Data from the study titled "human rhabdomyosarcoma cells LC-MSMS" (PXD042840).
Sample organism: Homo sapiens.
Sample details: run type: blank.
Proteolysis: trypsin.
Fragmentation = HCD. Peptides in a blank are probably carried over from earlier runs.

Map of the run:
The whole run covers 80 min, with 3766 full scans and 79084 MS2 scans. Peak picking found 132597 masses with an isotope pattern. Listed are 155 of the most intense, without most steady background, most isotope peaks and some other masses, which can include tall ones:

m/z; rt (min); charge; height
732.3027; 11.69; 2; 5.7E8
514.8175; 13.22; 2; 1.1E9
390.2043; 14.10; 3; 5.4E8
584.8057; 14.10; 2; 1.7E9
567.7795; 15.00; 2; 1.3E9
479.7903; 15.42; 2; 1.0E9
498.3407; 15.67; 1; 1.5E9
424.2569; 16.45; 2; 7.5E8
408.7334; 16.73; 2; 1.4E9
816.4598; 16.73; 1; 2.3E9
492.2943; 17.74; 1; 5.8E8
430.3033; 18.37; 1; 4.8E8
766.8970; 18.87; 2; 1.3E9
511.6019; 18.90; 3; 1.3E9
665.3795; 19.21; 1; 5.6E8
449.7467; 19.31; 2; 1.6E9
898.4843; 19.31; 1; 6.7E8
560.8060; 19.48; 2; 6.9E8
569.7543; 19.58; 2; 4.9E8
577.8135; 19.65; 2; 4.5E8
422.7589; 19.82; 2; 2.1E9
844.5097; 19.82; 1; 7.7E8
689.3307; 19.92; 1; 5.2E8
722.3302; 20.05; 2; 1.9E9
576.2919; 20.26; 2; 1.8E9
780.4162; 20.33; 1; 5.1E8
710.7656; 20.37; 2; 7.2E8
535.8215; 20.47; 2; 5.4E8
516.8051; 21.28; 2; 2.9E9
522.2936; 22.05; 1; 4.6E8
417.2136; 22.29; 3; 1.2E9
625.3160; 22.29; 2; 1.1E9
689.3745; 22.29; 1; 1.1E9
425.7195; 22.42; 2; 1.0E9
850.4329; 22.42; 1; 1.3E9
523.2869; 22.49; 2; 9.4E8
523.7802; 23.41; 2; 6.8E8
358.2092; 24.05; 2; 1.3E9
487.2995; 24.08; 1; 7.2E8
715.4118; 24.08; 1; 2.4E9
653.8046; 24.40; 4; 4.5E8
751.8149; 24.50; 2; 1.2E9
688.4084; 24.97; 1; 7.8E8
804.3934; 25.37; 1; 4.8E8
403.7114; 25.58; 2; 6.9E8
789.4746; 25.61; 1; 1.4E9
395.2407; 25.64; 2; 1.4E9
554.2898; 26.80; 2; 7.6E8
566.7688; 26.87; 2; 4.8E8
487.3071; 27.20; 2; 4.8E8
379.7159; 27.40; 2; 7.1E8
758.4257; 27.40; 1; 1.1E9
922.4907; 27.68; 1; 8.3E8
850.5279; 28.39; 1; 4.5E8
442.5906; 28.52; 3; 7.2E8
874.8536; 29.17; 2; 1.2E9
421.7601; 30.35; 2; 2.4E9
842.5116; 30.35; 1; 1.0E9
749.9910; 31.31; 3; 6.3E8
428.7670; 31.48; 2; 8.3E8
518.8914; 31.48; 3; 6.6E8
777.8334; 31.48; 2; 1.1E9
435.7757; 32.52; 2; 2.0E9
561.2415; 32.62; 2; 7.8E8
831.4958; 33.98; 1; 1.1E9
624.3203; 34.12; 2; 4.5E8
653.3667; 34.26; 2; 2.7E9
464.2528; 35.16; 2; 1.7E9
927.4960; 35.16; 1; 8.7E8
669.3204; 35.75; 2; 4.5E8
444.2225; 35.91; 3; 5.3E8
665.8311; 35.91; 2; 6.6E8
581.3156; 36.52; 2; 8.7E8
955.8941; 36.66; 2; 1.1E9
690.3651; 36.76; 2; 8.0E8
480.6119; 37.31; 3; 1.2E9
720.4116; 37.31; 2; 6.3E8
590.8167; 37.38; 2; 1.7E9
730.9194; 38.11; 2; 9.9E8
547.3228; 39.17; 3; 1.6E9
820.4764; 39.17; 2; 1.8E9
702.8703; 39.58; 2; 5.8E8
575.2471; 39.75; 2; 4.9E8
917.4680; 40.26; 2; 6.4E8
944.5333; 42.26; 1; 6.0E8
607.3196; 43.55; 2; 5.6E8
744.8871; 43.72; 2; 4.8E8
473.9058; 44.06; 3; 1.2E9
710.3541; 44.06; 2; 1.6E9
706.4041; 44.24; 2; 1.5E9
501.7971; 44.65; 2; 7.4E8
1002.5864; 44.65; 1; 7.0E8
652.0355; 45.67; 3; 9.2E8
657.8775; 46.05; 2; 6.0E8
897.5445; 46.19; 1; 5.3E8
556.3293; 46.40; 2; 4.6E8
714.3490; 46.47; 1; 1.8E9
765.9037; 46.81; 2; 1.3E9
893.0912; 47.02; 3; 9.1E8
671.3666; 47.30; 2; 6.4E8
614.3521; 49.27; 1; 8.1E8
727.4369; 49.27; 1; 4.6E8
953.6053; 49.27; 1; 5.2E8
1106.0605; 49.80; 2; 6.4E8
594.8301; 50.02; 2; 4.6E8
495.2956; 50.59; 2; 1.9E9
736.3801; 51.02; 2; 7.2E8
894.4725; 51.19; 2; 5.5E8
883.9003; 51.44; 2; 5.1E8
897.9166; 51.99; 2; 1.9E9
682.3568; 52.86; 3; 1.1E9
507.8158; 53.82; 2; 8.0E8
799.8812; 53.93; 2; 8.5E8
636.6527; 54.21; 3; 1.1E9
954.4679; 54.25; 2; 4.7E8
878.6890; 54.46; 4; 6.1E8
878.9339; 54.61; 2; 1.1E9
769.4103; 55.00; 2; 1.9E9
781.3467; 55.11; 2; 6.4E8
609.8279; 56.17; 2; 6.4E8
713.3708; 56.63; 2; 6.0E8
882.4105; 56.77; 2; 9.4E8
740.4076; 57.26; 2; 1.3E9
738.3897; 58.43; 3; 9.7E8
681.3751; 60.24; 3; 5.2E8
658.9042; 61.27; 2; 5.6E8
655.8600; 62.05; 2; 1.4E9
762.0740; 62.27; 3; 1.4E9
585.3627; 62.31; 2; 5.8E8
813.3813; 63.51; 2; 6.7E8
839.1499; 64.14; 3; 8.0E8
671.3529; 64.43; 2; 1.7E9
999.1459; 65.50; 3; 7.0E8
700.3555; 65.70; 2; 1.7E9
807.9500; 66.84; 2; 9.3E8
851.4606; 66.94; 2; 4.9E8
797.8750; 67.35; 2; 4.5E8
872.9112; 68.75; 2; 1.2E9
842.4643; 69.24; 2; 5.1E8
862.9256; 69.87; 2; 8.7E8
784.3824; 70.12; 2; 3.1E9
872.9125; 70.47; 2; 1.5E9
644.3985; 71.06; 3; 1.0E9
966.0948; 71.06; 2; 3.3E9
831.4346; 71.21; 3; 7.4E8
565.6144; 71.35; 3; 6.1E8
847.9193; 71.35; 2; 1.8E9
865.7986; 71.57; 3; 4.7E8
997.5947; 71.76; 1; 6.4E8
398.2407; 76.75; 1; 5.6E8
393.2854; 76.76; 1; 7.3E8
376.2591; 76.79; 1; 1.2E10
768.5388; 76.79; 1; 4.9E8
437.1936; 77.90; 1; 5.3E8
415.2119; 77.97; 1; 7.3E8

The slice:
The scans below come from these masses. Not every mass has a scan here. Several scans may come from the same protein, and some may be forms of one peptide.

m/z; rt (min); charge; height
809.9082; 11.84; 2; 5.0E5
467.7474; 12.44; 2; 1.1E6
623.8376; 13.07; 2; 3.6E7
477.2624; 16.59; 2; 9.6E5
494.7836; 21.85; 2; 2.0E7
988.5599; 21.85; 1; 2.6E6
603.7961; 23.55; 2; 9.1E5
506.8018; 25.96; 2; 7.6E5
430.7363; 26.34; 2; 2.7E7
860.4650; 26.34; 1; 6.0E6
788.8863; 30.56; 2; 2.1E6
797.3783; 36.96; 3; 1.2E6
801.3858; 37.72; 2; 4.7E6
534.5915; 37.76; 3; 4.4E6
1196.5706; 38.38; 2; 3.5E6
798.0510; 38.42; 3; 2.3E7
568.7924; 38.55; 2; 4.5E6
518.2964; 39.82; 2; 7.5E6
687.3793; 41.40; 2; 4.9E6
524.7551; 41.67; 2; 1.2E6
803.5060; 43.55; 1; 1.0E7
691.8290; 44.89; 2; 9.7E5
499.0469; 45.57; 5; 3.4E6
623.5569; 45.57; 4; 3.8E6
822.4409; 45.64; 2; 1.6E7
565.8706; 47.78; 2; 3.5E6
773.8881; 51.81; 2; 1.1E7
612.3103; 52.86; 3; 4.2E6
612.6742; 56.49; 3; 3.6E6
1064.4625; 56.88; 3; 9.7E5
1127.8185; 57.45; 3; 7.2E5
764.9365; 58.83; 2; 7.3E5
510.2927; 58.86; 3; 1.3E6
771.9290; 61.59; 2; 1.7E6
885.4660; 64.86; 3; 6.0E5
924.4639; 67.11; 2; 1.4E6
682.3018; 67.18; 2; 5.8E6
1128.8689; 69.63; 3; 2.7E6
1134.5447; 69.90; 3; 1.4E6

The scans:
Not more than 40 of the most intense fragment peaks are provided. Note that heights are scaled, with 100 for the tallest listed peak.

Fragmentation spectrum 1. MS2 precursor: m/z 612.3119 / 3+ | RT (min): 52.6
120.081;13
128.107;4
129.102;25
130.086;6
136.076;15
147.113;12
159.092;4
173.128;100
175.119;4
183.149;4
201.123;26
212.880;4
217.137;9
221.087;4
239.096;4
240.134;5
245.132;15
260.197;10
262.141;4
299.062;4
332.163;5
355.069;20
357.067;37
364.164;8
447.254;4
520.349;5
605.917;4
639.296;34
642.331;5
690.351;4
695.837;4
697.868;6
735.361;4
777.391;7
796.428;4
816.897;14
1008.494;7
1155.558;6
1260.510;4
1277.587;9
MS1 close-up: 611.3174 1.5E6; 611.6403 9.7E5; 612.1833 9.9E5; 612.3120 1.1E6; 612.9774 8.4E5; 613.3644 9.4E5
Fragment assignments: 147.113 is y1 +K, 262.141 is y2 +D, 1008.494 is y8, 1277.587 is y11 +PGD, 639.296 is y11++, 695.837 is y12++ +I, 201.123 is b2 +TV, 332.163 is b3 +M, 129.102 is y1-H2O, 130.086 is y1-NH3, 173.128 is a2, 217.137 is int. ML-CO, 245.132 is int. ML
Putative IDs:
  TVMLIPGDKMNEIMDK - 0.90
From: BRCA2 and CDKN1A-interacting protein (BCCIP, Q9P287)

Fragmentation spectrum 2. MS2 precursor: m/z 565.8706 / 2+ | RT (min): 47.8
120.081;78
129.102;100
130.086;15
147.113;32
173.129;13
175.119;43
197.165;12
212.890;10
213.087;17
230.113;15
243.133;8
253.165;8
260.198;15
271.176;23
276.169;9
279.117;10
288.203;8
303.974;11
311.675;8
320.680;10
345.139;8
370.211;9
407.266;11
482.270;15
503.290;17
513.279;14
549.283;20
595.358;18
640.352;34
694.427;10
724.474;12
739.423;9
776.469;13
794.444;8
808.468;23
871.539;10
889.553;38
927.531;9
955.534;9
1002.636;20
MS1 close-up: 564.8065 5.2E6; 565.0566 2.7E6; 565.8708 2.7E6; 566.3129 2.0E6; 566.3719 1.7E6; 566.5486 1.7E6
Fragment assignments: 147.113 is y1 +K, 260.198 is y2 +L, 407.266 is y3 +F, 776.469 is y6 +QQL, 889.553 is y7 +L, 1002.636 is y8 +L, 724.474 is b6, 871.539 is b7 +F, 129.102 is y1-H2O, 130.086 is y1-NH3, 370.211 is int. LQQ, 120.081 is immonium F
Putative IDs:
  KLLQQLFLK - 0.99
From: BRCA2 and CDKN1A-interacting protein (BCCIP, Q9P287)

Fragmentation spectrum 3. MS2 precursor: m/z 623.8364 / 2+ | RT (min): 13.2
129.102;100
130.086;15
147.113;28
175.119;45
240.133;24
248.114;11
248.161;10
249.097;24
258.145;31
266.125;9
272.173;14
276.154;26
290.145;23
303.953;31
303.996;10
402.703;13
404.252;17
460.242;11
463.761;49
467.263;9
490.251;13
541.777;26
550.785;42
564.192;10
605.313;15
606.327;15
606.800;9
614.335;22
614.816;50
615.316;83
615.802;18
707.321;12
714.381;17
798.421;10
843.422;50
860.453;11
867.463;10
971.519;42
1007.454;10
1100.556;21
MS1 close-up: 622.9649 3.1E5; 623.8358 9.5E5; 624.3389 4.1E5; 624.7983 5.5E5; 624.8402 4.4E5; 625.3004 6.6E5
Fragment assignments: 147.113 is y1 +K, 276.154 is y2 +E, 404.252 is y3 +K, 615.316 is b5, 714.381 is b6 +V, 843.422 is b7 +E, 971.519 is b8 +K, 1100.556 is b9 +E, 550.785 is b9++, 129.102 is y1-H2O, 130.086 is y1-NH3, 258.145 is y2-H2O, 240.133 is b2-NH3, 541.777 is b9-H2O++
Putative IDs:
  KQEQTVEKEK - 0.40
  KQEQTVEEKK - 0.05
  other - 0.55
The peaks leave doubt about the order of one residue pair.

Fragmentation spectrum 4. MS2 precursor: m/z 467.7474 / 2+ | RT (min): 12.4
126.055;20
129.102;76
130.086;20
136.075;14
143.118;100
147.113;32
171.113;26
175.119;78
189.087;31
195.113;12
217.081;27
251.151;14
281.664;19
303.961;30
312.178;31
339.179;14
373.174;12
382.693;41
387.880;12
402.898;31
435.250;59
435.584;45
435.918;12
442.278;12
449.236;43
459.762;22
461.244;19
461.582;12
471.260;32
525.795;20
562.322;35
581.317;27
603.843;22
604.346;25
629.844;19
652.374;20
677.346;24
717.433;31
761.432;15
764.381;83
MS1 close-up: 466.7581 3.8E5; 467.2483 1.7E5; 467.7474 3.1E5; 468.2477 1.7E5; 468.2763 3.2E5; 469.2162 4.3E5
Fragment assignments: 175.119 is y1 +R, 312.178 is y2 +H, 449.236 is y3 +H, 562.322 is y4 +I, 281.664 is y4++, 677.346 is y5 +D, 339.179 is y5++, 764.381 is y6 +S, 382.693 is y6++, 171.113 is b2 +GL, 373.174 is b4 +SD, 143.118 is a2, 251.151 is int. IH
Putative IDs:
  GLSDIHHR - 0.99
From: Abasic site processing protein HMCES (HMCES, Q96FZ2)

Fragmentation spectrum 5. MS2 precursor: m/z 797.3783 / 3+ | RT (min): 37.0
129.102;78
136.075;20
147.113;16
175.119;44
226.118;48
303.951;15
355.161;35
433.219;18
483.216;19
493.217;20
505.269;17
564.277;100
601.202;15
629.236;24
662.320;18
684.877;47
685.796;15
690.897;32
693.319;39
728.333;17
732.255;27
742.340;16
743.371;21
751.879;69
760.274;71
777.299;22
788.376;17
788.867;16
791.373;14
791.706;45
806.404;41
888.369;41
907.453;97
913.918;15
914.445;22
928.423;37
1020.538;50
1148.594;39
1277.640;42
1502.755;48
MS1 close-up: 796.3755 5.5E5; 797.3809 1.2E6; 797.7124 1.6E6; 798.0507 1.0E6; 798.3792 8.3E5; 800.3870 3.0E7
Fragment assignments: 175.119 is y1 +R, 564.277 is y4 +PYE, 693.319 is y5 +E, 806.404 is y6 +L, 907.453 is y7 +T, 1020.538 is y8 +L, 1148.594 is y9 +Q, 1277.640 is y10 +E, 1502.755 is y12 +PQ, 751.879 is y12++, 629.236 is b5, 760.274 is b6 +M, 888.369 is b7 +K, 493.217 is b8++ +P, 685.796 is b11++ +QEQ, 742.340 is b12++ +L, 913.918 is b15++ +TLE, 743.371 is y12-NH3++, 791.373 is p-H2O+++, 791.706 is p-NH3+++, 226.118 is int. PQ, 355.161 is int. PQE, 483.216 is int. PQEQ, 136.075 is immonium Y
Putative IDs:
  M(ox)QQE(-h2o)NMKPQEQLTLEPYER - 0.80
  other - 0.20
From: rRNA 2'-O-methyltransferase fibrillarin (FBL, P22087), if the peptide is right

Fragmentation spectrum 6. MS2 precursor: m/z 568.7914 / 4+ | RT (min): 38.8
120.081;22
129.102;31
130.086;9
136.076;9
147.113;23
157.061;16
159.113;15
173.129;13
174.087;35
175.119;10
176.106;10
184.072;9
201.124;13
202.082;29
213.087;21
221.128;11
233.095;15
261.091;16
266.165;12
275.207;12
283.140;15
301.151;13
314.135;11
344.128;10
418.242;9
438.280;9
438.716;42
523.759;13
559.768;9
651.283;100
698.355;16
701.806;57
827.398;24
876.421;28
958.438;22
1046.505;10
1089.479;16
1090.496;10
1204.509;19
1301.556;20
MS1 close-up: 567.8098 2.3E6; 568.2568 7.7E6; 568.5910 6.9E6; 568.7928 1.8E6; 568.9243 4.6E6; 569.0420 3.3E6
Fragment assignments: 175.119 is y1 +R, 418.242 is y3 +KD, 266.165 is y4++ +I, 1046.505 is y9, 523.759 is y9++, 221.128 is a2, 120.081 is immonium F
Putative IDs:
  FTGIKHEWQVN(deam)GLDDIKDR - 0.55
  other - 0.45
From: Cofilin-2 (CFL2, Q9Y281), if the peptide is right

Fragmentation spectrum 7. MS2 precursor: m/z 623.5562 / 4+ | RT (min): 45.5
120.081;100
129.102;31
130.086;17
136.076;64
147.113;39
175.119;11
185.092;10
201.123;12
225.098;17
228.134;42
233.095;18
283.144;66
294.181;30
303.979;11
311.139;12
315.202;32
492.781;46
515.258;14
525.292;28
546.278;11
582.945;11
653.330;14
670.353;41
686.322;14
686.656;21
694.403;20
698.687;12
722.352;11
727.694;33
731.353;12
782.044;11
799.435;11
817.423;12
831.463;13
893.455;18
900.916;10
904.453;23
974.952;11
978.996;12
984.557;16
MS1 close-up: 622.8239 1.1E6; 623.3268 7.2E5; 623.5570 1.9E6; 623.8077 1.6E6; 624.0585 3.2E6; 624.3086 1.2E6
Fragment assignments: 147.113 is y1 +K, 294.181 is y2 +F, 893.455 is y7, 978.996 is y17++, 698.687 is y18+++ +H, 727.694 is y19+++ +S, 782.044 is y20+++ +Y, 311.139 is b2 +FY, 731.353 is b13++, 900.916 is b16++ +HSD, 129.102 is y1-H2O, 130.086 is y1-NH3, 904.453 is y16-H2O++, 722.352 is b13-H2O++, 283.144 is a2, 225.098 is int. SH, 120.081 is immonium F, 136.076 is immonium Y
Putative IDs:
  FYSHMVRPGDLTGHSDFHLFK - 0.90
From: Eukaryotic translation initiation factor 4E type 2 (EIF4E2, O60573)

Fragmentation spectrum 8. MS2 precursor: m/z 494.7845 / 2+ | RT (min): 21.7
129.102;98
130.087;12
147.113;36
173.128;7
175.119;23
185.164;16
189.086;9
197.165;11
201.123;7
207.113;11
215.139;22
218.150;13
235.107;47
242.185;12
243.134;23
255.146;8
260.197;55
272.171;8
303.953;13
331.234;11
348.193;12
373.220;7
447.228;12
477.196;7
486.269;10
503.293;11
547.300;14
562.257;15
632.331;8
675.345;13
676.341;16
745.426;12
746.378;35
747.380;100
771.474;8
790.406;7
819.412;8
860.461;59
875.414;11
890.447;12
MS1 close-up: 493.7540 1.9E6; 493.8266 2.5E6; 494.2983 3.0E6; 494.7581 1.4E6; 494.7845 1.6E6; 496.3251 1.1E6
Fragment assignments: 175.119 is y1 +R, 272.171 is y2 +P, 547.300 is y4 +QF, 676.341 is y5 +E, 747.380 is y6 +A, 860.461 is y7 +L, 242.185 is b2 +KL, 255.146 is y2-NH3, 486.269 is p-NH3++
Putative IDs:
  KLAEQFPR - 0.99
From: Transcription factor BTF3 homolog 4 (BTF3L4, Q96K17)

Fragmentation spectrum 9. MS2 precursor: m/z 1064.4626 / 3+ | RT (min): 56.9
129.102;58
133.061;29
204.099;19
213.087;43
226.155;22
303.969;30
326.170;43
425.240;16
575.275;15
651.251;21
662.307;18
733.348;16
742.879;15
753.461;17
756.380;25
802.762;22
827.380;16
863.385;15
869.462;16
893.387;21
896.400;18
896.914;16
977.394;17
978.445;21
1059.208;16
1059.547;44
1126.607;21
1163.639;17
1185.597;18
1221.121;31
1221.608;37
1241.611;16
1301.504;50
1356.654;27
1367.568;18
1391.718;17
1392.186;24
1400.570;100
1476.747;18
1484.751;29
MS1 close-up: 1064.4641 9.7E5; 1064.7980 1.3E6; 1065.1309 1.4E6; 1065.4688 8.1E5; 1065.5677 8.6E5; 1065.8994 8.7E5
Fragment assignments: 133.061 is y1 +N, 204.099 is y2 +A, 575.275 is y5 +KNE, 662.307 is y6 +S, 733.348 is y7 +A, 1367.568 is y12, 896.400 is y16++, 226.155 is b2 +KP, 827.380 is b7, 1301.504 is b11, 651.251 is b11++, 1400.570 is b12 +V, 326.170 is int. PDL, 425.240 is int. VPDL
Putative IDs:
  KPEDIDEEDDDVPDLVENFDEASKNEAN - 0.90
From: Transcription factor BTF3 homolog 4 (BTF3L4, Q96K17)

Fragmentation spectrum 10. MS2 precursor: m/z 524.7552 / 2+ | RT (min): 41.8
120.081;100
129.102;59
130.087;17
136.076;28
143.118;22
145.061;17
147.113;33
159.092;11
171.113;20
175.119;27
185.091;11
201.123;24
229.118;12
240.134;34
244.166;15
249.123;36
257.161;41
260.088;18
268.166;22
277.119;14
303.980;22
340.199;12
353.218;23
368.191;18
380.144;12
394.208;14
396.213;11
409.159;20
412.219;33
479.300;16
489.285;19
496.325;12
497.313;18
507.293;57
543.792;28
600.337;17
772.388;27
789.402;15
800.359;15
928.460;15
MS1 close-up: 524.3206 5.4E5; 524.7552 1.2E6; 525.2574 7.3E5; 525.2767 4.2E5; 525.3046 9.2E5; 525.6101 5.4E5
Fragment assignments: 147.113 is y1 +K, 772.388 is y6, 277.119 is b2 +FE, 129.102 is y1-H2O, 130.087 is y1-NH3, 249.123 is a2, 380.144 is int. TDY, 120.081 is immonium F, 136.076 is immonium Y
Putative IDs:
  FETDYFVK - 0.90
From: Interleukin-17 receptor D (IL17RD, Q8NFM7)

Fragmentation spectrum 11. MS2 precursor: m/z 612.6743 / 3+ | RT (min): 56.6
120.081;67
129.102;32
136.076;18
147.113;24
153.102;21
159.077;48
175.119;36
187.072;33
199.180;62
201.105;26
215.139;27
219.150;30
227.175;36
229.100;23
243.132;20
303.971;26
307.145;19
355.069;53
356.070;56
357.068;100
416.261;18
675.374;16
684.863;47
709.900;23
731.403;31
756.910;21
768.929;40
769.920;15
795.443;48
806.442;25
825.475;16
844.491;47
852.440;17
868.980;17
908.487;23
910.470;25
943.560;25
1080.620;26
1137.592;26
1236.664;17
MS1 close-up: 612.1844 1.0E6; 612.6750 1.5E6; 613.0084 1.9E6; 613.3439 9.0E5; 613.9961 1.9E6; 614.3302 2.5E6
Fragment assignments: 175.119 is y1 +R, 416.261 is y3 +QI, 731.403 is y6 +SLD, 844.491 is y7 +L, 943.560 is y8 +V, 1080.620 is y9 +H, 768.929 is y13++, 825.475 is y14++ +L, 187.072 is b2 +DA, 709.900 is y12-NH3++, 159.077 is a2
Putative IDs:
  DALTQQVHVLSLDQIR - 0.99
From: Protein sprouty homolog 2 (SPRY2, O43597)

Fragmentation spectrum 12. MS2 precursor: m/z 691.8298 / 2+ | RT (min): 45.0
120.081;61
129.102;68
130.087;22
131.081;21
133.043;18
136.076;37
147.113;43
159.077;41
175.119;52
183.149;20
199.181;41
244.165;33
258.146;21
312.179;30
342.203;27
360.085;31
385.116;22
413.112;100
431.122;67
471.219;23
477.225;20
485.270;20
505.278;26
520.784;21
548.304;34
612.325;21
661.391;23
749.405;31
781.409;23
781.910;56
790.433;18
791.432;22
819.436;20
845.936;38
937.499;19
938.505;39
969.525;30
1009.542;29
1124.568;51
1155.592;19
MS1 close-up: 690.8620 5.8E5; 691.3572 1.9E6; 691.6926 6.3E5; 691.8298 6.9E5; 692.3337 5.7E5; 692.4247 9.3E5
Fragment assignments: 147.113 is y1 +K, 505.278 is y4 +LNM, 749.405 is y6 +PF, 159.077 is b2 +TG, 129.102 is y1-H2O, 130.087 is y1-NH3, 131.081 is a2, 120.081 is immonium F
Putative IDs:
  TGMESQPFLNMK - 0.90
From: Interleukin-17 receptor D (IL17RD, Q8NFM7)

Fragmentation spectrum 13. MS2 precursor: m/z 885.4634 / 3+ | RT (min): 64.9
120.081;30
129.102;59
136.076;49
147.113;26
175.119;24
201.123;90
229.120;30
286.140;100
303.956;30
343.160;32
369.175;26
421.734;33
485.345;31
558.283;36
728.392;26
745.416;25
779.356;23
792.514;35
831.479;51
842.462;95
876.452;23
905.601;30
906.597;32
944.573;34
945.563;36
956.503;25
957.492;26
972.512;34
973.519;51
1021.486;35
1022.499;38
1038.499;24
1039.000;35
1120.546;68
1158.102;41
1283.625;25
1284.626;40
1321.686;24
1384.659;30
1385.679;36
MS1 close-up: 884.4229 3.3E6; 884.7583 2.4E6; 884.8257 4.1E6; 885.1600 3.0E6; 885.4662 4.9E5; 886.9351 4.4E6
Fragment assignments: 147.113 is y1 +K, 745.416 is y7, 842.462 is y8 +P, 421.734 is y8++, 957.492 is y9 +N(deam), 876.452 is y15++, 1158.102 is y20++, 129.102 is y1-H2O, 728.392 is y7-NH3, 1321.686 is b11-H2O
Putative IDs:
  EPLPPIQQHIWNMLN(deam)PPAEVTTK - 0.50
  EPLPPIQQHIWN(deam)MLNPPAEVTTK - 0.35
  other - 0.15
The site of the modification is ambiguous.
From: X-ray repair cross-complementing protein 5 (XRCC5, P13010)

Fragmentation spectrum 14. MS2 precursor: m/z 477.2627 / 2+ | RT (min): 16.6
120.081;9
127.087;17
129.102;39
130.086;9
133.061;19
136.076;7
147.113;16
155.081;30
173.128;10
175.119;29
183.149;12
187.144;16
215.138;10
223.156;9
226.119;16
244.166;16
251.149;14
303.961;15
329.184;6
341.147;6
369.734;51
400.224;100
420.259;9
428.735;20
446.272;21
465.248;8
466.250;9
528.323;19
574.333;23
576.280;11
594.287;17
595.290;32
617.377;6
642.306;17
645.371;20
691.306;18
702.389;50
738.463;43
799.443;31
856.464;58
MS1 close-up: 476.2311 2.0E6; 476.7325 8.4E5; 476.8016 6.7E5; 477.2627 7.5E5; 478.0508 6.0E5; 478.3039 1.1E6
Fragment assignments: 175.119 is y1 +R, 446.272 is y4 +SAL, 574.333 is y5 +Q, 645.371 is y6 +A, 702.389 is y7 +G, 799.443 is y8 +P, 400.224 is y8++, 856.464 is y9 +G, 428.735 is y9++, 155.081 is b2 +PG, 595.290 is b7, 127.087 is a2, 226.119 is int. PGA
Putative IDs:
  PGPGAQSALR - 0.99
From: Small ribosomal subunit protein uS11 (RPS14, P62263)

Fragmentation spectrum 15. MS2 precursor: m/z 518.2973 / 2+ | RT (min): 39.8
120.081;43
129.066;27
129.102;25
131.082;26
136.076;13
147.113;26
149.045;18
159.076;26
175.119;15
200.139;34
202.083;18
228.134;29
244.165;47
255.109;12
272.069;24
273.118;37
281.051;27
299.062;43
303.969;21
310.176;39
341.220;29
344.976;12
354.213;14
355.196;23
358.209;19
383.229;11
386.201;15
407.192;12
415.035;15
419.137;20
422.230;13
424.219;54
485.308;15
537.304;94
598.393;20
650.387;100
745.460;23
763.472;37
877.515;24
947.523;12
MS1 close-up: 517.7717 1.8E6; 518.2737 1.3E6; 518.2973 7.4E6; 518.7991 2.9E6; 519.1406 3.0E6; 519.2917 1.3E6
Fragment assignments: 147.113 is y1 +K, 310.176 is y2 +Y, 424.219 is y3 +N, 537.304 is y4 +L, 650.387 is y5 +L, 763.472 is y6 +L, 877.515 is y7 +N, 159.076 is b2 +AS, 273.118 is b3 +N, 386.201 is b4 +L, 129.102 is y1-H2O, 407.192 is y3-NH3, 947.523 is y8-NH3, 255.109 is b3-H2O, 131.082 is a2, 358.209 is a4, 200.139 is int. NL-CO, 202.083 is int. SN, 228.134 is int. NL, 341.220 is int. NLL, 136.076 is immonium Y
Putative IDs:
  ASNLLLNYK - 0.99
From: Serine/threonine-protein kinase VRK1 (VRK1, Q99986)

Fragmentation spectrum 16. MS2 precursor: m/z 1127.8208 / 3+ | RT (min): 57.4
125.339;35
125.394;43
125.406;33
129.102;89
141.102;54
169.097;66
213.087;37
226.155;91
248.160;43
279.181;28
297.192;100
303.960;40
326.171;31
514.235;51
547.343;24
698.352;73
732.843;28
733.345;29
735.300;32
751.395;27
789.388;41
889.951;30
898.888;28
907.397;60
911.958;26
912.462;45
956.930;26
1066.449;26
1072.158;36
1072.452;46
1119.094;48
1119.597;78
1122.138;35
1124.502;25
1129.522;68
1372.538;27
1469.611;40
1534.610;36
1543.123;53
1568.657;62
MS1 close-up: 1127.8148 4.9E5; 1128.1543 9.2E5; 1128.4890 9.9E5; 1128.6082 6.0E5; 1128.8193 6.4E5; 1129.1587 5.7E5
Fragment assignments: 733.345 is y7, 907.397 is y16++, 956.930 is y17++ +V, 1543.123 is y27++, 169.097 is b2 +AP, 297.192 is b3 +K, 751.395 is b7, 1124.502 is b10 +DEE, 1469.611 is b13 +DDD, 735.300 is b13++, 1568.657 is b14 +V, 1072.452 is b19++, 1372.538 is y12-NH3, 898.888 is y16-NH3++, 1534.610 is y27-NH3++, 279.181 is b3-H2O, 141.102 is a2, 1122.138 is p-NH3+++, 213.087 is int. PD, 226.155 is int. PK, 326.171 is int. PDL
Putative IDs:
  APKPEDIDEEDDDVPDLVENFDEASKNEAN + a sodium ion in place of a proton (+21.982 Da) (site open) - 0.40
  other - 0.60
From: Transcription factor BTF3 homolog 4 (BTF3L4, Q96K17), if the peptide is right

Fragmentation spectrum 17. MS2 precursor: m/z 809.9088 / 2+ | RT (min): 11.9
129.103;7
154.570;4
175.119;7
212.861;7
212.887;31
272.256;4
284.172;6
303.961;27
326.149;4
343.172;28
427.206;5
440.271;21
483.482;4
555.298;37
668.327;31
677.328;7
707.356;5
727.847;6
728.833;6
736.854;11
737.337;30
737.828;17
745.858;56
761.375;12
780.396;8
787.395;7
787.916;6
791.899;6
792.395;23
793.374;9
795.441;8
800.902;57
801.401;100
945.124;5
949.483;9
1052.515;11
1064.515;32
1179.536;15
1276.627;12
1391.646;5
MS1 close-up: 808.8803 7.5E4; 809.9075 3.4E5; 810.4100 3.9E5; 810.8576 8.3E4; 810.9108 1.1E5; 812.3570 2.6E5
Fragment assignments: 284.172 is y2 +HK, 440.271 is y3 +R, 555.298 is y4 +D, 1276.627 is y10, 343.172 is b3 +RAD, 707.356 is b6 +VQH, 949.483 is b8 +LE, 1064.515 is b9 +D, 1179.536 is b10 +D, 668.327 is b11++ +R, 736.854 is b12++ +H, 129.103 is y1-H2O, 326.149 is b3-NH3, 727.847 is b12-H2O++, 800.902 is p-H2O++, 801.401 is p-H2O++ iso1
Putative IDs:
  RADVQHLEDDRHK - 0.99
From: Centrosomal protein of 55 kDa (CEP55, Q53EZ4)

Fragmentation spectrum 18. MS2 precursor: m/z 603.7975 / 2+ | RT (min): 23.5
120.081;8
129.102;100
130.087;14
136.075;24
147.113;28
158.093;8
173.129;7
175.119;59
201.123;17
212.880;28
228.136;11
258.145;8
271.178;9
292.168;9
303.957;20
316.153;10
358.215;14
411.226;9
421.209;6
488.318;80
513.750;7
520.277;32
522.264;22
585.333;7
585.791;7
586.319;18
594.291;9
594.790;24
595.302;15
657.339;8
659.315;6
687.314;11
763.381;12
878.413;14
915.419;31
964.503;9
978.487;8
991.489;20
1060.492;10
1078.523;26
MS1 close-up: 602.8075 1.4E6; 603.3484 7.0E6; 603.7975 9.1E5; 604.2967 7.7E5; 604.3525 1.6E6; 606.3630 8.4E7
Fragment assignments: 147.113 is y1 +K, 520.277 is y4 +PFE, 657.339 is y5 +H, 915.419 is y7 +EE, 522.264 is y8++ +K, 292.168 is b2 +YK, 421.209 is b3 +E, 687.314 is b5 +EH, 1060.492 is b8 +PFE, 129.102 is y1-H2O, 130.087 is y1-NH3, 258.145 is y2-H2O, 513.750 is y8-NH3++, 659.315 is a5, 594.790 is p-H2O++, 120.081 is immonium F, 136.075 is immonium Y
Putative IDs:
  YKEEHPFEK - 0.99
From: Gamma-aminobutyric acid receptor-associated protein (GABARAP, O95166)

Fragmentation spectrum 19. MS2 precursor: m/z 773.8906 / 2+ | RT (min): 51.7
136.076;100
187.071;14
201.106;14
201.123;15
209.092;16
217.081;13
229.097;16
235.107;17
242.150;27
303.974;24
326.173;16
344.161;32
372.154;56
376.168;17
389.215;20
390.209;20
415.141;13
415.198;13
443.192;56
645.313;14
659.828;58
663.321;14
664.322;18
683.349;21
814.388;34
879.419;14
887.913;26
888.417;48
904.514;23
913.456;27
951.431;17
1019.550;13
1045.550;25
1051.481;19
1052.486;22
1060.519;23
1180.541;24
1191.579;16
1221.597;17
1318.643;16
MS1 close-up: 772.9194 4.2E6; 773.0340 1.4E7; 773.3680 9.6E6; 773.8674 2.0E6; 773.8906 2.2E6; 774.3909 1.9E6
Fragment assignments: 904.514 is y8, 1019.550 is y9 +N(deam), 1221.597 is y11 +SD, 1318.643 is y12 +P, 659.828 is y12++, 326.173 is b3 +VEP, 201.123 is a2
Putative IDs:
  VEPSDN(deam)GPLFTELK - 0.50
  other - 0.50
From: Serine/threonine-protein kinase VRK1 (VRK1, Q99986), if the peptide is right

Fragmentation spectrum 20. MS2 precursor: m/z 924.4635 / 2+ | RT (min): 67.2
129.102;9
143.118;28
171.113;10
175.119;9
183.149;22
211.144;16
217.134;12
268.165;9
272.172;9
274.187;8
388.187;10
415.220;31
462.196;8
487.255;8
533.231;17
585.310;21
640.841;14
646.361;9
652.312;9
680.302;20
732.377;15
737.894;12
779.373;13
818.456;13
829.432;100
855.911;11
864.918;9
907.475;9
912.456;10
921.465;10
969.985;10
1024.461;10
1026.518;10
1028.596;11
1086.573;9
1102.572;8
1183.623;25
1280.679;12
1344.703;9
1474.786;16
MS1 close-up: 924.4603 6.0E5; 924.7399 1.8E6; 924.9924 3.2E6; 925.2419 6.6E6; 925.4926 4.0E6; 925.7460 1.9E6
Fragment assignments: 175.119 is y1 +R, 388.187 is b3 +(pyro)-QYI, 487.255 is b4 +V
Putative IDs:
  (pyro)-QYIVAEFEQGHQFLR - 0.60
  other - 0.40
From: Tripartite motif-containing protein 26 (TRIM26, Q12899), if the peptide is right
Further peaks fit a co-eluting peptide: AVPIPPHPIYIPPSMMEHTLPPPPSGLPFNAQPR [z=4] - 171.113 is b2, 268.165 is b3, 272.172 is y2, 585.310 is y5, 732.377 is y6, 829.432 is y7, 1086.573 is y10, 1183.623 is y11, 1280.679 is y12, 1474.786 is y14

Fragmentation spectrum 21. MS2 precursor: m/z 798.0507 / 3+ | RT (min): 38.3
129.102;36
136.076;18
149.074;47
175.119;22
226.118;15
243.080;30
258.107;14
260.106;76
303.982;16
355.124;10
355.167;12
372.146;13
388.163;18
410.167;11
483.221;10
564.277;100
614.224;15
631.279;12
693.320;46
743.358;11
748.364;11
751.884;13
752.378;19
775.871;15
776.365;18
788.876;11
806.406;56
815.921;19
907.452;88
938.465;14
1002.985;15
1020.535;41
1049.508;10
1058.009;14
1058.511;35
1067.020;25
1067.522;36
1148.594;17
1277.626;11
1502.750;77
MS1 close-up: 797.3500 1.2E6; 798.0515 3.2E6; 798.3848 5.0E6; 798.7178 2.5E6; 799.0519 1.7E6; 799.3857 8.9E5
Fragment assignments: 175.119 is y1 +R, 564.277 is y4 +PYE, 693.320 is y5 +E, 806.406 is y6 +L, 907.452 is y7 +T, 1020.535 is y8 +L, 1148.594 is y9 +Q, 1277.626 is y10 +E, 1502.750 is y12 +PQ, 751.884 is y12++, 815.921 is y13++ +K, 938.465 is y15++ +NM, 1002.985 is y16++ +E, 1067.020 is y17++ +Q, 260.106 is b2 +MQ, 388.163 is b3 +Q, 1058.009 is y17-H2O++, 1058.511 is y17-NH3++, 243.080 is b2-NH3, 614.224 is b5-NH3, 226.118 is int. PQ, 258.107 is int. QE, 483.221 is int. PQEQ, 136.076 is immonium Y, 1067.522 is y17++ iso1
Putative IDs:
  MQQENMKPQEQLTLEPYER - 0.99
From: rRNA 2'-O-methyltransferase fibrillarin (FBL, P22087)

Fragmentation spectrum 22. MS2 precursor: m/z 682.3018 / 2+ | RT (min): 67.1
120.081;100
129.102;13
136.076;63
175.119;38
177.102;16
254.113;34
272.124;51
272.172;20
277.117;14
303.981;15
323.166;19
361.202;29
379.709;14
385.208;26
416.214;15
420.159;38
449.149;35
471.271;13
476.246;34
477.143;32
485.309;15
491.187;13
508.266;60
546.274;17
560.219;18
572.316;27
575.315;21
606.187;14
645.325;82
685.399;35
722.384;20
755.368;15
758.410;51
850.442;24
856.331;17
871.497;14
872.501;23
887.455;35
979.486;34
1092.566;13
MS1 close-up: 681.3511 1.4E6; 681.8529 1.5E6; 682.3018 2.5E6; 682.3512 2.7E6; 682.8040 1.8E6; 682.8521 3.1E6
Fragment assignments: 175.119 is y1 +R, 361.202 is y2 +W, 508.266 is y3 +F, 645.325 is y4 +H, 758.410 is y5 +L, 379.709 is y5++, 887.455 is y6 +E, 546.274 is y8++ +GF, 477.143 is b4, 606.187 is b5 +E, 856.331 is b7 +LH, 449.149 is a4, 277.117 is int. FE, 120.081 is immonium F
Putative IDs:
  C(pyrocam)EGFELHFWR - 0.75
  other - 0.25
From: Testin (TES, Q9UGI8), if the peptide is right

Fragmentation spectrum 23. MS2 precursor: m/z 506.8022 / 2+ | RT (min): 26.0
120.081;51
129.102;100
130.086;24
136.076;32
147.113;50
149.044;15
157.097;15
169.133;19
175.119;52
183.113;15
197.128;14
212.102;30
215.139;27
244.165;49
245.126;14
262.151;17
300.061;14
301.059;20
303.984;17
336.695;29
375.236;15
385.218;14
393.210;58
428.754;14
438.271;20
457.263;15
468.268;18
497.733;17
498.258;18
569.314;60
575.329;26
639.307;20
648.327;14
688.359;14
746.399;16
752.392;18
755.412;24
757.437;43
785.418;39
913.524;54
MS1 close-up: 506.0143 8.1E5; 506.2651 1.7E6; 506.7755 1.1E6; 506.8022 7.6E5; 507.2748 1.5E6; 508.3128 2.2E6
Fragment assignments: 147.113 is y1 +K, 244.165 is y2 +P, 438.271 is y4 +PP, 757.437 is y6 +YR, 428.754 is y7++ +V, 913.524 is y8 +G, 457.263 is y8++, 157.097 is b2 +VG, 575.329 is b5 +VYR, 336.695 is b6++ +P, 385.218 is b7++ +P, 130.086 is y1-NH3, 129.102 is a2, 136.076 is immonium Y
Putative IDs:
  VGVYRPPPK - 0.99
From: rRNA 2'-O-methyltransferase fibrillarin (FBL, P22087)

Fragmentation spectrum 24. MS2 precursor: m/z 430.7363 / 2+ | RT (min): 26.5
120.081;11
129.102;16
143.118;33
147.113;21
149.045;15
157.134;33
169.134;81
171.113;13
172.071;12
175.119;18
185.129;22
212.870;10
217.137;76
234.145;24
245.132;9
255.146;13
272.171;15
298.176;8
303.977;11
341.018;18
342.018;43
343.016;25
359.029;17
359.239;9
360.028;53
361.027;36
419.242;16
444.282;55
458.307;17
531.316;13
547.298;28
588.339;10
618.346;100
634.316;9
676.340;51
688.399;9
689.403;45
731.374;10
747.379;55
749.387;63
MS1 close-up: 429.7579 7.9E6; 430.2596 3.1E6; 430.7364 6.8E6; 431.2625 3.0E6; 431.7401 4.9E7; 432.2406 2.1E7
Against scan 8, the neutral mass is about 128.10 Da lighter. Shared peaks include scan 8's y1, y2, y4, y5 and y6.
Fragment assignments: 175.119 is y1 +R, 272.171 is y2 +P, 419.242 is y3 +F, 547.298 is y4 +Q, 676.340 is y5 +E, 747.379 is y6 +A, 185.129 is b2 +LA, 255.146 is y2-NH3, 157.134 is a2, 120.081 is immonium F
Putative IDs:
  LAEQFPR - 0.99
From: Transcription factor BTF3 homolog 4 (BTF3L4, Q96K17)

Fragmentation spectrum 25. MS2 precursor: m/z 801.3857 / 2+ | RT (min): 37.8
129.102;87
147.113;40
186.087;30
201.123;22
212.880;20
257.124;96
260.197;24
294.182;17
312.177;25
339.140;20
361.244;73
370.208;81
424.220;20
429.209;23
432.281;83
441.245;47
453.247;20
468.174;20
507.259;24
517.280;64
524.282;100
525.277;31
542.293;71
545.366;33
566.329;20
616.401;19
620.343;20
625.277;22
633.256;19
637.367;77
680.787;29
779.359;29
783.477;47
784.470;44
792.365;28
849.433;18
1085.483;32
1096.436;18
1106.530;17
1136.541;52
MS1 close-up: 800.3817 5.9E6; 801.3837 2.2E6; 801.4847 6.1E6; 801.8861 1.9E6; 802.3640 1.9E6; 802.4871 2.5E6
Fragment assignments: 147.113 is y1 +K, 260.197 is y2 +L, 517.280 is y4 +PC(cam), 849.433 is y8, 1106.530 is y10 +EQ, 625.277 is b6, 1085.483 is b11, 129.102 is y1-H2O
Putative IDs:
  MGLGHEQGFGAPC(cam)LK - 0.90
From: Testin (TES, Q9UGI8)

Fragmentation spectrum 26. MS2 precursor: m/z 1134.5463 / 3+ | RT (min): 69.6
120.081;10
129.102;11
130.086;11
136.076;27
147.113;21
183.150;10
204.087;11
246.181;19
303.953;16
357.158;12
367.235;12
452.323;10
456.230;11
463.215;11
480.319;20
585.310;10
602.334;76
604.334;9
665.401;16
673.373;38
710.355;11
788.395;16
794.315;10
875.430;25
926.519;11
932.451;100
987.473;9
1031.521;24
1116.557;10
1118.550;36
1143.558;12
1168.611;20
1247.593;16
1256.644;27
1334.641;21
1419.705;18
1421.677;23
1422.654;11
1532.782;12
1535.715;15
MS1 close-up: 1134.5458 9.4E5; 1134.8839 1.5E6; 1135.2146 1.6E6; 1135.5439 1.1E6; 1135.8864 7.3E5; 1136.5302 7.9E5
Fragment assignments: 147.113 is y1 +K, 246.181 is y2 +V, 602.334 is y5 +PC(cam)V, 673.373 is y6 +A, 788.395 is y7 +D, 875.430 is y8 +S, 932.451 is y9 +G, 1031.521 is y10 +V, 1118.550 is y11 +S, 1247.593 is y12 +E, 1334.641 is y13 +S, 1421.677 is y14 +S, 1535.715 is y15 +N, 367.235 is b4, 480.319 is b5 +I, 665.401 is b7 +GQ, 926.519 is b10 +GGF, 1143.558 is b12 +GC(cam), 1256.644 is b13 +I, 1419.705 is b14 +Y, 1532.782 is b15 +L, 130.086 is y1-NH3, 585.310 is y5-NH3, 129.102 is a2, 452.323 is a5, 357.158 is int. PC(cam)V, 456.230 is int. PC(cam)VV, 120.081 is immonium F, 136.076 is immonium Y
Putative IDs:
  VGLPIGQGGFGC(cam)IYLADM(ox)NSSESVGSDAPC(cam)VVK selected as M+1 - 0.90
From: Serine/threonine-protein kinase VRK1 (VRK1, Q99986)

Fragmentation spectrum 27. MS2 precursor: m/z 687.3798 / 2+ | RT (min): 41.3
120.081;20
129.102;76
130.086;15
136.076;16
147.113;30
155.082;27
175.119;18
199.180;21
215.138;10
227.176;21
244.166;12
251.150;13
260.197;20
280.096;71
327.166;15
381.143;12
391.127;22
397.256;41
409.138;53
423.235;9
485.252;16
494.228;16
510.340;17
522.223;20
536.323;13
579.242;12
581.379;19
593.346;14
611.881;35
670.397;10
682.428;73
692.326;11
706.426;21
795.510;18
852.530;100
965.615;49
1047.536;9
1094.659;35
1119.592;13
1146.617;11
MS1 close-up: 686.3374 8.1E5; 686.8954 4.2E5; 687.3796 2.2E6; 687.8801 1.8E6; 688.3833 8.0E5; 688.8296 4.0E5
Fragment assignments: 147.113 is y1 +K, 260.197 is y2 +I, 397.256 is y3 +H, 510.340 is y4 +L, 581.379 is y5 +A, 682.428 is y6 +T, 795.510 is y7 +I, 852.530 is y8 +G, 965.615 is y9 +L, 1094.659 is y10 +E, 611.881 is y11++ +K, 280.096 is b2 +C(triox)K, 409.138 is b3 +E, 522.223 is b4 +L, 579.242 is b5 +G, 692.326 is b6 +I, 129.102 is y1-H2O, 130.086 is y1-NH3, 391.127 is b3-H2O, 381.143 is a3, 494.228 is a4, 215.138 is int. IT, 251.150 is int. LH, 423.235 is int. TALH
Putative IDs:
  C(triox)KELGITALHIK - 0.85
  other - 0.15
From: Small ribosomal subunit protein uS11 (RPS14, P62263)

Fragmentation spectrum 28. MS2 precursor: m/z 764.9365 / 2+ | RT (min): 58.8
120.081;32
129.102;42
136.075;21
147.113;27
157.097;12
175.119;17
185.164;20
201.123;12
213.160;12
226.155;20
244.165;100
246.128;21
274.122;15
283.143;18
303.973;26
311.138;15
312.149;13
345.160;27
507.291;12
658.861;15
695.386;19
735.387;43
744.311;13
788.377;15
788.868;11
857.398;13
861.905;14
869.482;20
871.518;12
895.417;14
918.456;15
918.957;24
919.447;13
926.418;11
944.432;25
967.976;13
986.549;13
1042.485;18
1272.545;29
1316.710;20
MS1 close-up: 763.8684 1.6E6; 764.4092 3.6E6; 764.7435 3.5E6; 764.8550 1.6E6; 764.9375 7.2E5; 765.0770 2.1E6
Fragment assignments: 175.119 is y1 +R, 871.518 is y7, 986.549 is y8 +D, 1316.710 is y11 +SDK, 658.861 is y11++, 213.160 is b2 +VI, 185.164 is a2
Putative IDs:
  VISDKDLELLLDR - 0.90
From: Lymphoid-specific helicase (HELLS, Q9NRZ9)
Further peaks fit a co-eluting peptide: VGVNDFC(cam)PMGFGVK [z=2] - 147.113 is y1, 157.097 is b2, 507.291 is y5, 735.387 is y7, 895.417 is y8, 1042.485 is y9

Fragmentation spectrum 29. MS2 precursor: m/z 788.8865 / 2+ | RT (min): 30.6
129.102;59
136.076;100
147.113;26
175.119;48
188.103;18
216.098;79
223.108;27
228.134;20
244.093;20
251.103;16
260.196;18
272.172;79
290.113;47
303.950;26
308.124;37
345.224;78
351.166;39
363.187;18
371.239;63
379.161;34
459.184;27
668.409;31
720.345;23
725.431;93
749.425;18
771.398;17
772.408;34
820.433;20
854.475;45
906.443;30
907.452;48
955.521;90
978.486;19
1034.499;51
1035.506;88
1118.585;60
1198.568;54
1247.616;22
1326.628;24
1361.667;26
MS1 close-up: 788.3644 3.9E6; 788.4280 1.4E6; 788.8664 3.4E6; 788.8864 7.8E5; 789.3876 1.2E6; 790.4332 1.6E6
Fragment assignments: 175.119 is y1 +R, 272.172 is y2 +P, 371.239 is y3 +V, 668.409 is y6 +PTV, 725.431 is y7 +G, 854.475 is y8 +E, 955.521 is y9 +T, 1118.585 is y10 +Y, 1247.616 is y11 +E, 1361.667 is y12 +N, 216.098 is b2 +NT, 459.184 is b4 +NE, 188.103 is a2, 244.093 is int. NE, 136.076 is immonium Y
Putative IDs:
  NTNEYTEGPTVVPR - 0.99
From: Protein sprouty homolog 2 (SPRY2, O43597)

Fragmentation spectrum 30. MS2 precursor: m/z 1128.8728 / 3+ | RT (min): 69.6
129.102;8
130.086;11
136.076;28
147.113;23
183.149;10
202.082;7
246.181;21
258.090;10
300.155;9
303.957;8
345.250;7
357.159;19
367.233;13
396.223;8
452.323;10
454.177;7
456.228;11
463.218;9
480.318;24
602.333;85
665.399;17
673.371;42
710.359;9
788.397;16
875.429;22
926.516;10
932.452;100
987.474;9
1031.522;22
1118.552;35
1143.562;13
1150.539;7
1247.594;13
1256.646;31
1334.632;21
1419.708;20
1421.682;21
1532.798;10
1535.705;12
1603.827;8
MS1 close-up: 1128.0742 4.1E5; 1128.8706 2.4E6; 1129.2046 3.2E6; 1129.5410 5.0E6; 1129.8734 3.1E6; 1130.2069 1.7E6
Fragment assignments: 147.113 is y1 +K, 246.181 is y2 +V, 345.250 is y3 +V, 602.333 is y5 +PC(cam), 673.371 is y6 +A, 788.397 is y7 +D, 875.429 is y8 +S, 932.452 is y9 +G, 1031.522 is y10 +V, 1118.552 is y11 +S, 1247.594 is y12 +E, 1334.632 is y13 +S, 1535.705 is y15 +NS, 367.233 is b4, 480.318 is b5 +I, 665.399 is b7 +GQ, 926.516 is b10 +GGF, 1143.562 is b12 +GC(cam), 1256.646 is b13 +I, 1419.708 is b14 +Y, 1532.798 is b15 +L, 1603.827 is b16 +A, 130.086 is y1-NH3, 129.102 is a2, 452.323 is a5, 202.082 is int. NS, 258.090 is int. PC(cam), 300.155 is int. LAD, 357.159 is int. PC(cam)V, 396.223 is int. PIGQ, 456.228 is int. PC(cam)VV, 463.218 is int. YLAD, 136.076 is immonium Y
Putative IDs:
  VGLPIGQGGFGC(cam)IYLADMNSSESVGSDAPC(cam)VVK - 0.99
From: Serine/threonine-protein kinase VRK1 (VRK1, Q99986)

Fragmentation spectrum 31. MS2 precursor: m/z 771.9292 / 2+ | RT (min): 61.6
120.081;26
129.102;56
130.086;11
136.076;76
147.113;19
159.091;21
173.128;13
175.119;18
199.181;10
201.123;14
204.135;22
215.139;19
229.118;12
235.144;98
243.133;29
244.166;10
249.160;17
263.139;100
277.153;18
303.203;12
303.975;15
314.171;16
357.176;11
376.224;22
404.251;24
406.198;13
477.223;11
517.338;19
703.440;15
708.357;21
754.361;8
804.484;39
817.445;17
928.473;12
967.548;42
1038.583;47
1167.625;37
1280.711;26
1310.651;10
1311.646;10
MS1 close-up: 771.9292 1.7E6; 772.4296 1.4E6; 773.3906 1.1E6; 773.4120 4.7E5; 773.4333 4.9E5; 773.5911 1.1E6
Fragment assignments: 147.113 is y1 +K, 204.135 is y2 +G, 303.203 is y3 +V, 404.251 is y4 +T, 517.338 is y5 +L, 703.440 is y7 +SV, 804.484 is y8 +T, 967.548 is y9 +Y, 1038.583 is y10 +A, 1167.625 is y11 +E, 1280.711 is y12 +L, 263.139 is b2 +VY, 376.224 is b3 +L, 129.102 is y1-H2O, 130.086 is y1-NH3, 235.144 is a2, 173.128 is int. TV-CO, 201.123 is int. TV, 215.139 is int. LT, 243.133 is int. LE, 249.160 is int. YL-CO, 277.153 is int. YL, 314.171 is int. LEA, 406.198 is int. YLE, 136.076 is immonium Y
Putative IDs:
  VYLEAYTSVLTVGK - 0.99
From: Diphthine methyl ester synthase (DPH5, Q9H2P9)

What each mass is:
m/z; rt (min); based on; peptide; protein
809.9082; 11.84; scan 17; RADVQHLEDDRHK; CEP55
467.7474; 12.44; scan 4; GLSDIHHR; HMCES
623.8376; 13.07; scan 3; KQEQTVEKEK (only a guess); -
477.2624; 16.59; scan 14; PGPGAQSALR; RPS14
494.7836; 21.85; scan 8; KLAEQFPR; BTF3L4
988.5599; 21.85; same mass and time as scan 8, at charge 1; KLAEQFPR; BTF3L4
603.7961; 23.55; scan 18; YKEEHPFEK; GABARAP
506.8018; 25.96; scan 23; VGVYRPPPK; FBL
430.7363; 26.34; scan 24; LAEQFPR; BTF3L4
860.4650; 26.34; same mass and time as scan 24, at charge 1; LAEQFPR; BTF3L4
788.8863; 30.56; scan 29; NTNEYTEGPTVVPR; SPRY2
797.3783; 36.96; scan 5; M(ox)QQE(-h2o)NMKPQEQLTLEPYER (uncertain); FBL, if the peptide is right
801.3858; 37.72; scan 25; MGLGHEQGFGAPC(cam)LK; TES
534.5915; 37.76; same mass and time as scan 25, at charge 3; MGLGHEQGFGAPC(cam)LK; TES
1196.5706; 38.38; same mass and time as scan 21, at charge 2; MQQENMKPQEQLTLEPYER; FBL
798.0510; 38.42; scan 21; MQQENMKPQEQLTLEPYER; FBL
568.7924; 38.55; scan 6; FTGIKHEWQVN(deam)GLDDIKDR (uncertain); CFL2, if the peptide is right
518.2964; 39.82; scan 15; ASNLLLNYK; VRK1
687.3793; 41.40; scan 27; C(triox)KELGITALHIK; RPS14
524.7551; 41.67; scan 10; FETDYFVK; IL17RD
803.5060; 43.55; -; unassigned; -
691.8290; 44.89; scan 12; TGMESQPFLNMK; IL17RD
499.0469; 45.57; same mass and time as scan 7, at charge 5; FYSHMVRPGDLTGHSDFHLFK; EIF4E2
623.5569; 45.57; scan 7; FYSHMVRPGDLTGHSDFHLFK; EIF4E2
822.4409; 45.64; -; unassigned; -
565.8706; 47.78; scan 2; KLLQQLFLK; BCCIP
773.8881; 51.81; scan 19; VEPSDN(deam)GPLFTELK (only a guess); VRK1, if the peptide is right
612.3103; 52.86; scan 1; TVMLIPGDKMNEIMDK; BCCIP
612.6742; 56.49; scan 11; DALTQQVHVLSLDQIR; SPRY2
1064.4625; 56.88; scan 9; KPEDIDEEDDDVPDLVENFDEASKNEAN; BTF3L4
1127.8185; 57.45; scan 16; APKPEDIDEEDDDVPDLVENFDEASKNEAN with a sodium ion in place of a proton (+21.982 Da); the site is not settled (only a guess); BTF3L4, if the peptide is right
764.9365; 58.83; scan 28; VISDKDLELLLDR; HELLS
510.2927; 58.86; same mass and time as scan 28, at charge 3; VISDKDLELLLDR; HELLS
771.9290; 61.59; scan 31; VYLEAYTSVLTVGK; DPH5
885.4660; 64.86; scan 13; EPLPPIQQHIWNMLN(deam)PPAEVTTK (site uncertain); XRCC5
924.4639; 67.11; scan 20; (pyro)-QYIVAEFEQGHQFLR (uncertain); TRIM26, if the peptide is right
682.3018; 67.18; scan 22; C(pyrocam)EGFELHFWR (uncertain); TES, if the peptide is right
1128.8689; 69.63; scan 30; VGLPIGQGGFGC(cam)IYLADMNSSESVGSDAPC(cam)VVK; VRK1
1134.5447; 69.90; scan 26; VGLPIGQGGFGC(cam)IYLADM(ox)NSSESVGSDAPC(cam)VVK selected as M+1; VRK1

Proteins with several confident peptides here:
- Scans 1 and 2: 2 peptides of BRCA2 and CDKN1A-interacting protein (BCCIP, Q9P287). These scans cover residues 76-84 and 292-307 of its 314 residues.
- Scans 8, 9 and 24: 3 peptides of Transcription factor BTF3 homolog 4 (BTF3L4, Q96K17). These scans cover residues 115-122 and 131-158 of its 158 residues. Scan 16 may belong here too.
- Scans 10 and 12: 2 peptides of Interleukin-17 receptor D (IL17RD, Q8NFM7). These scans cover residues 143-162 of its 739 residues.
- Scans 11 and 29: 2 peptides of Protein sprouty homolog 2 (SPRY2, O43597). These scans cover residues 32-47 and 51-64 of its 315 residues.
- Scans 14 and 27: 2 peptides of Small ribosomal subunit protein uS11 (RPS14, P62263). These scans cover residues 85-96 and 108-117 of its 151 residues.
- Scans 15, 26 and 30: 2 peptides of Serine/threonine-protein kinase VRK1 (VRK1, Q99986). These scans cover residues 39-71 and 180-188 of its 396 residues. Scan 19 may belong here too.
- Scans 21 and 23: 2 peptides of rRNA 2'-O-methyltransferase fibrillarin (FBL, P22087). These scans cover residues 286-304 and 310-318 of its 321 residues. Scan 5 may belong here too.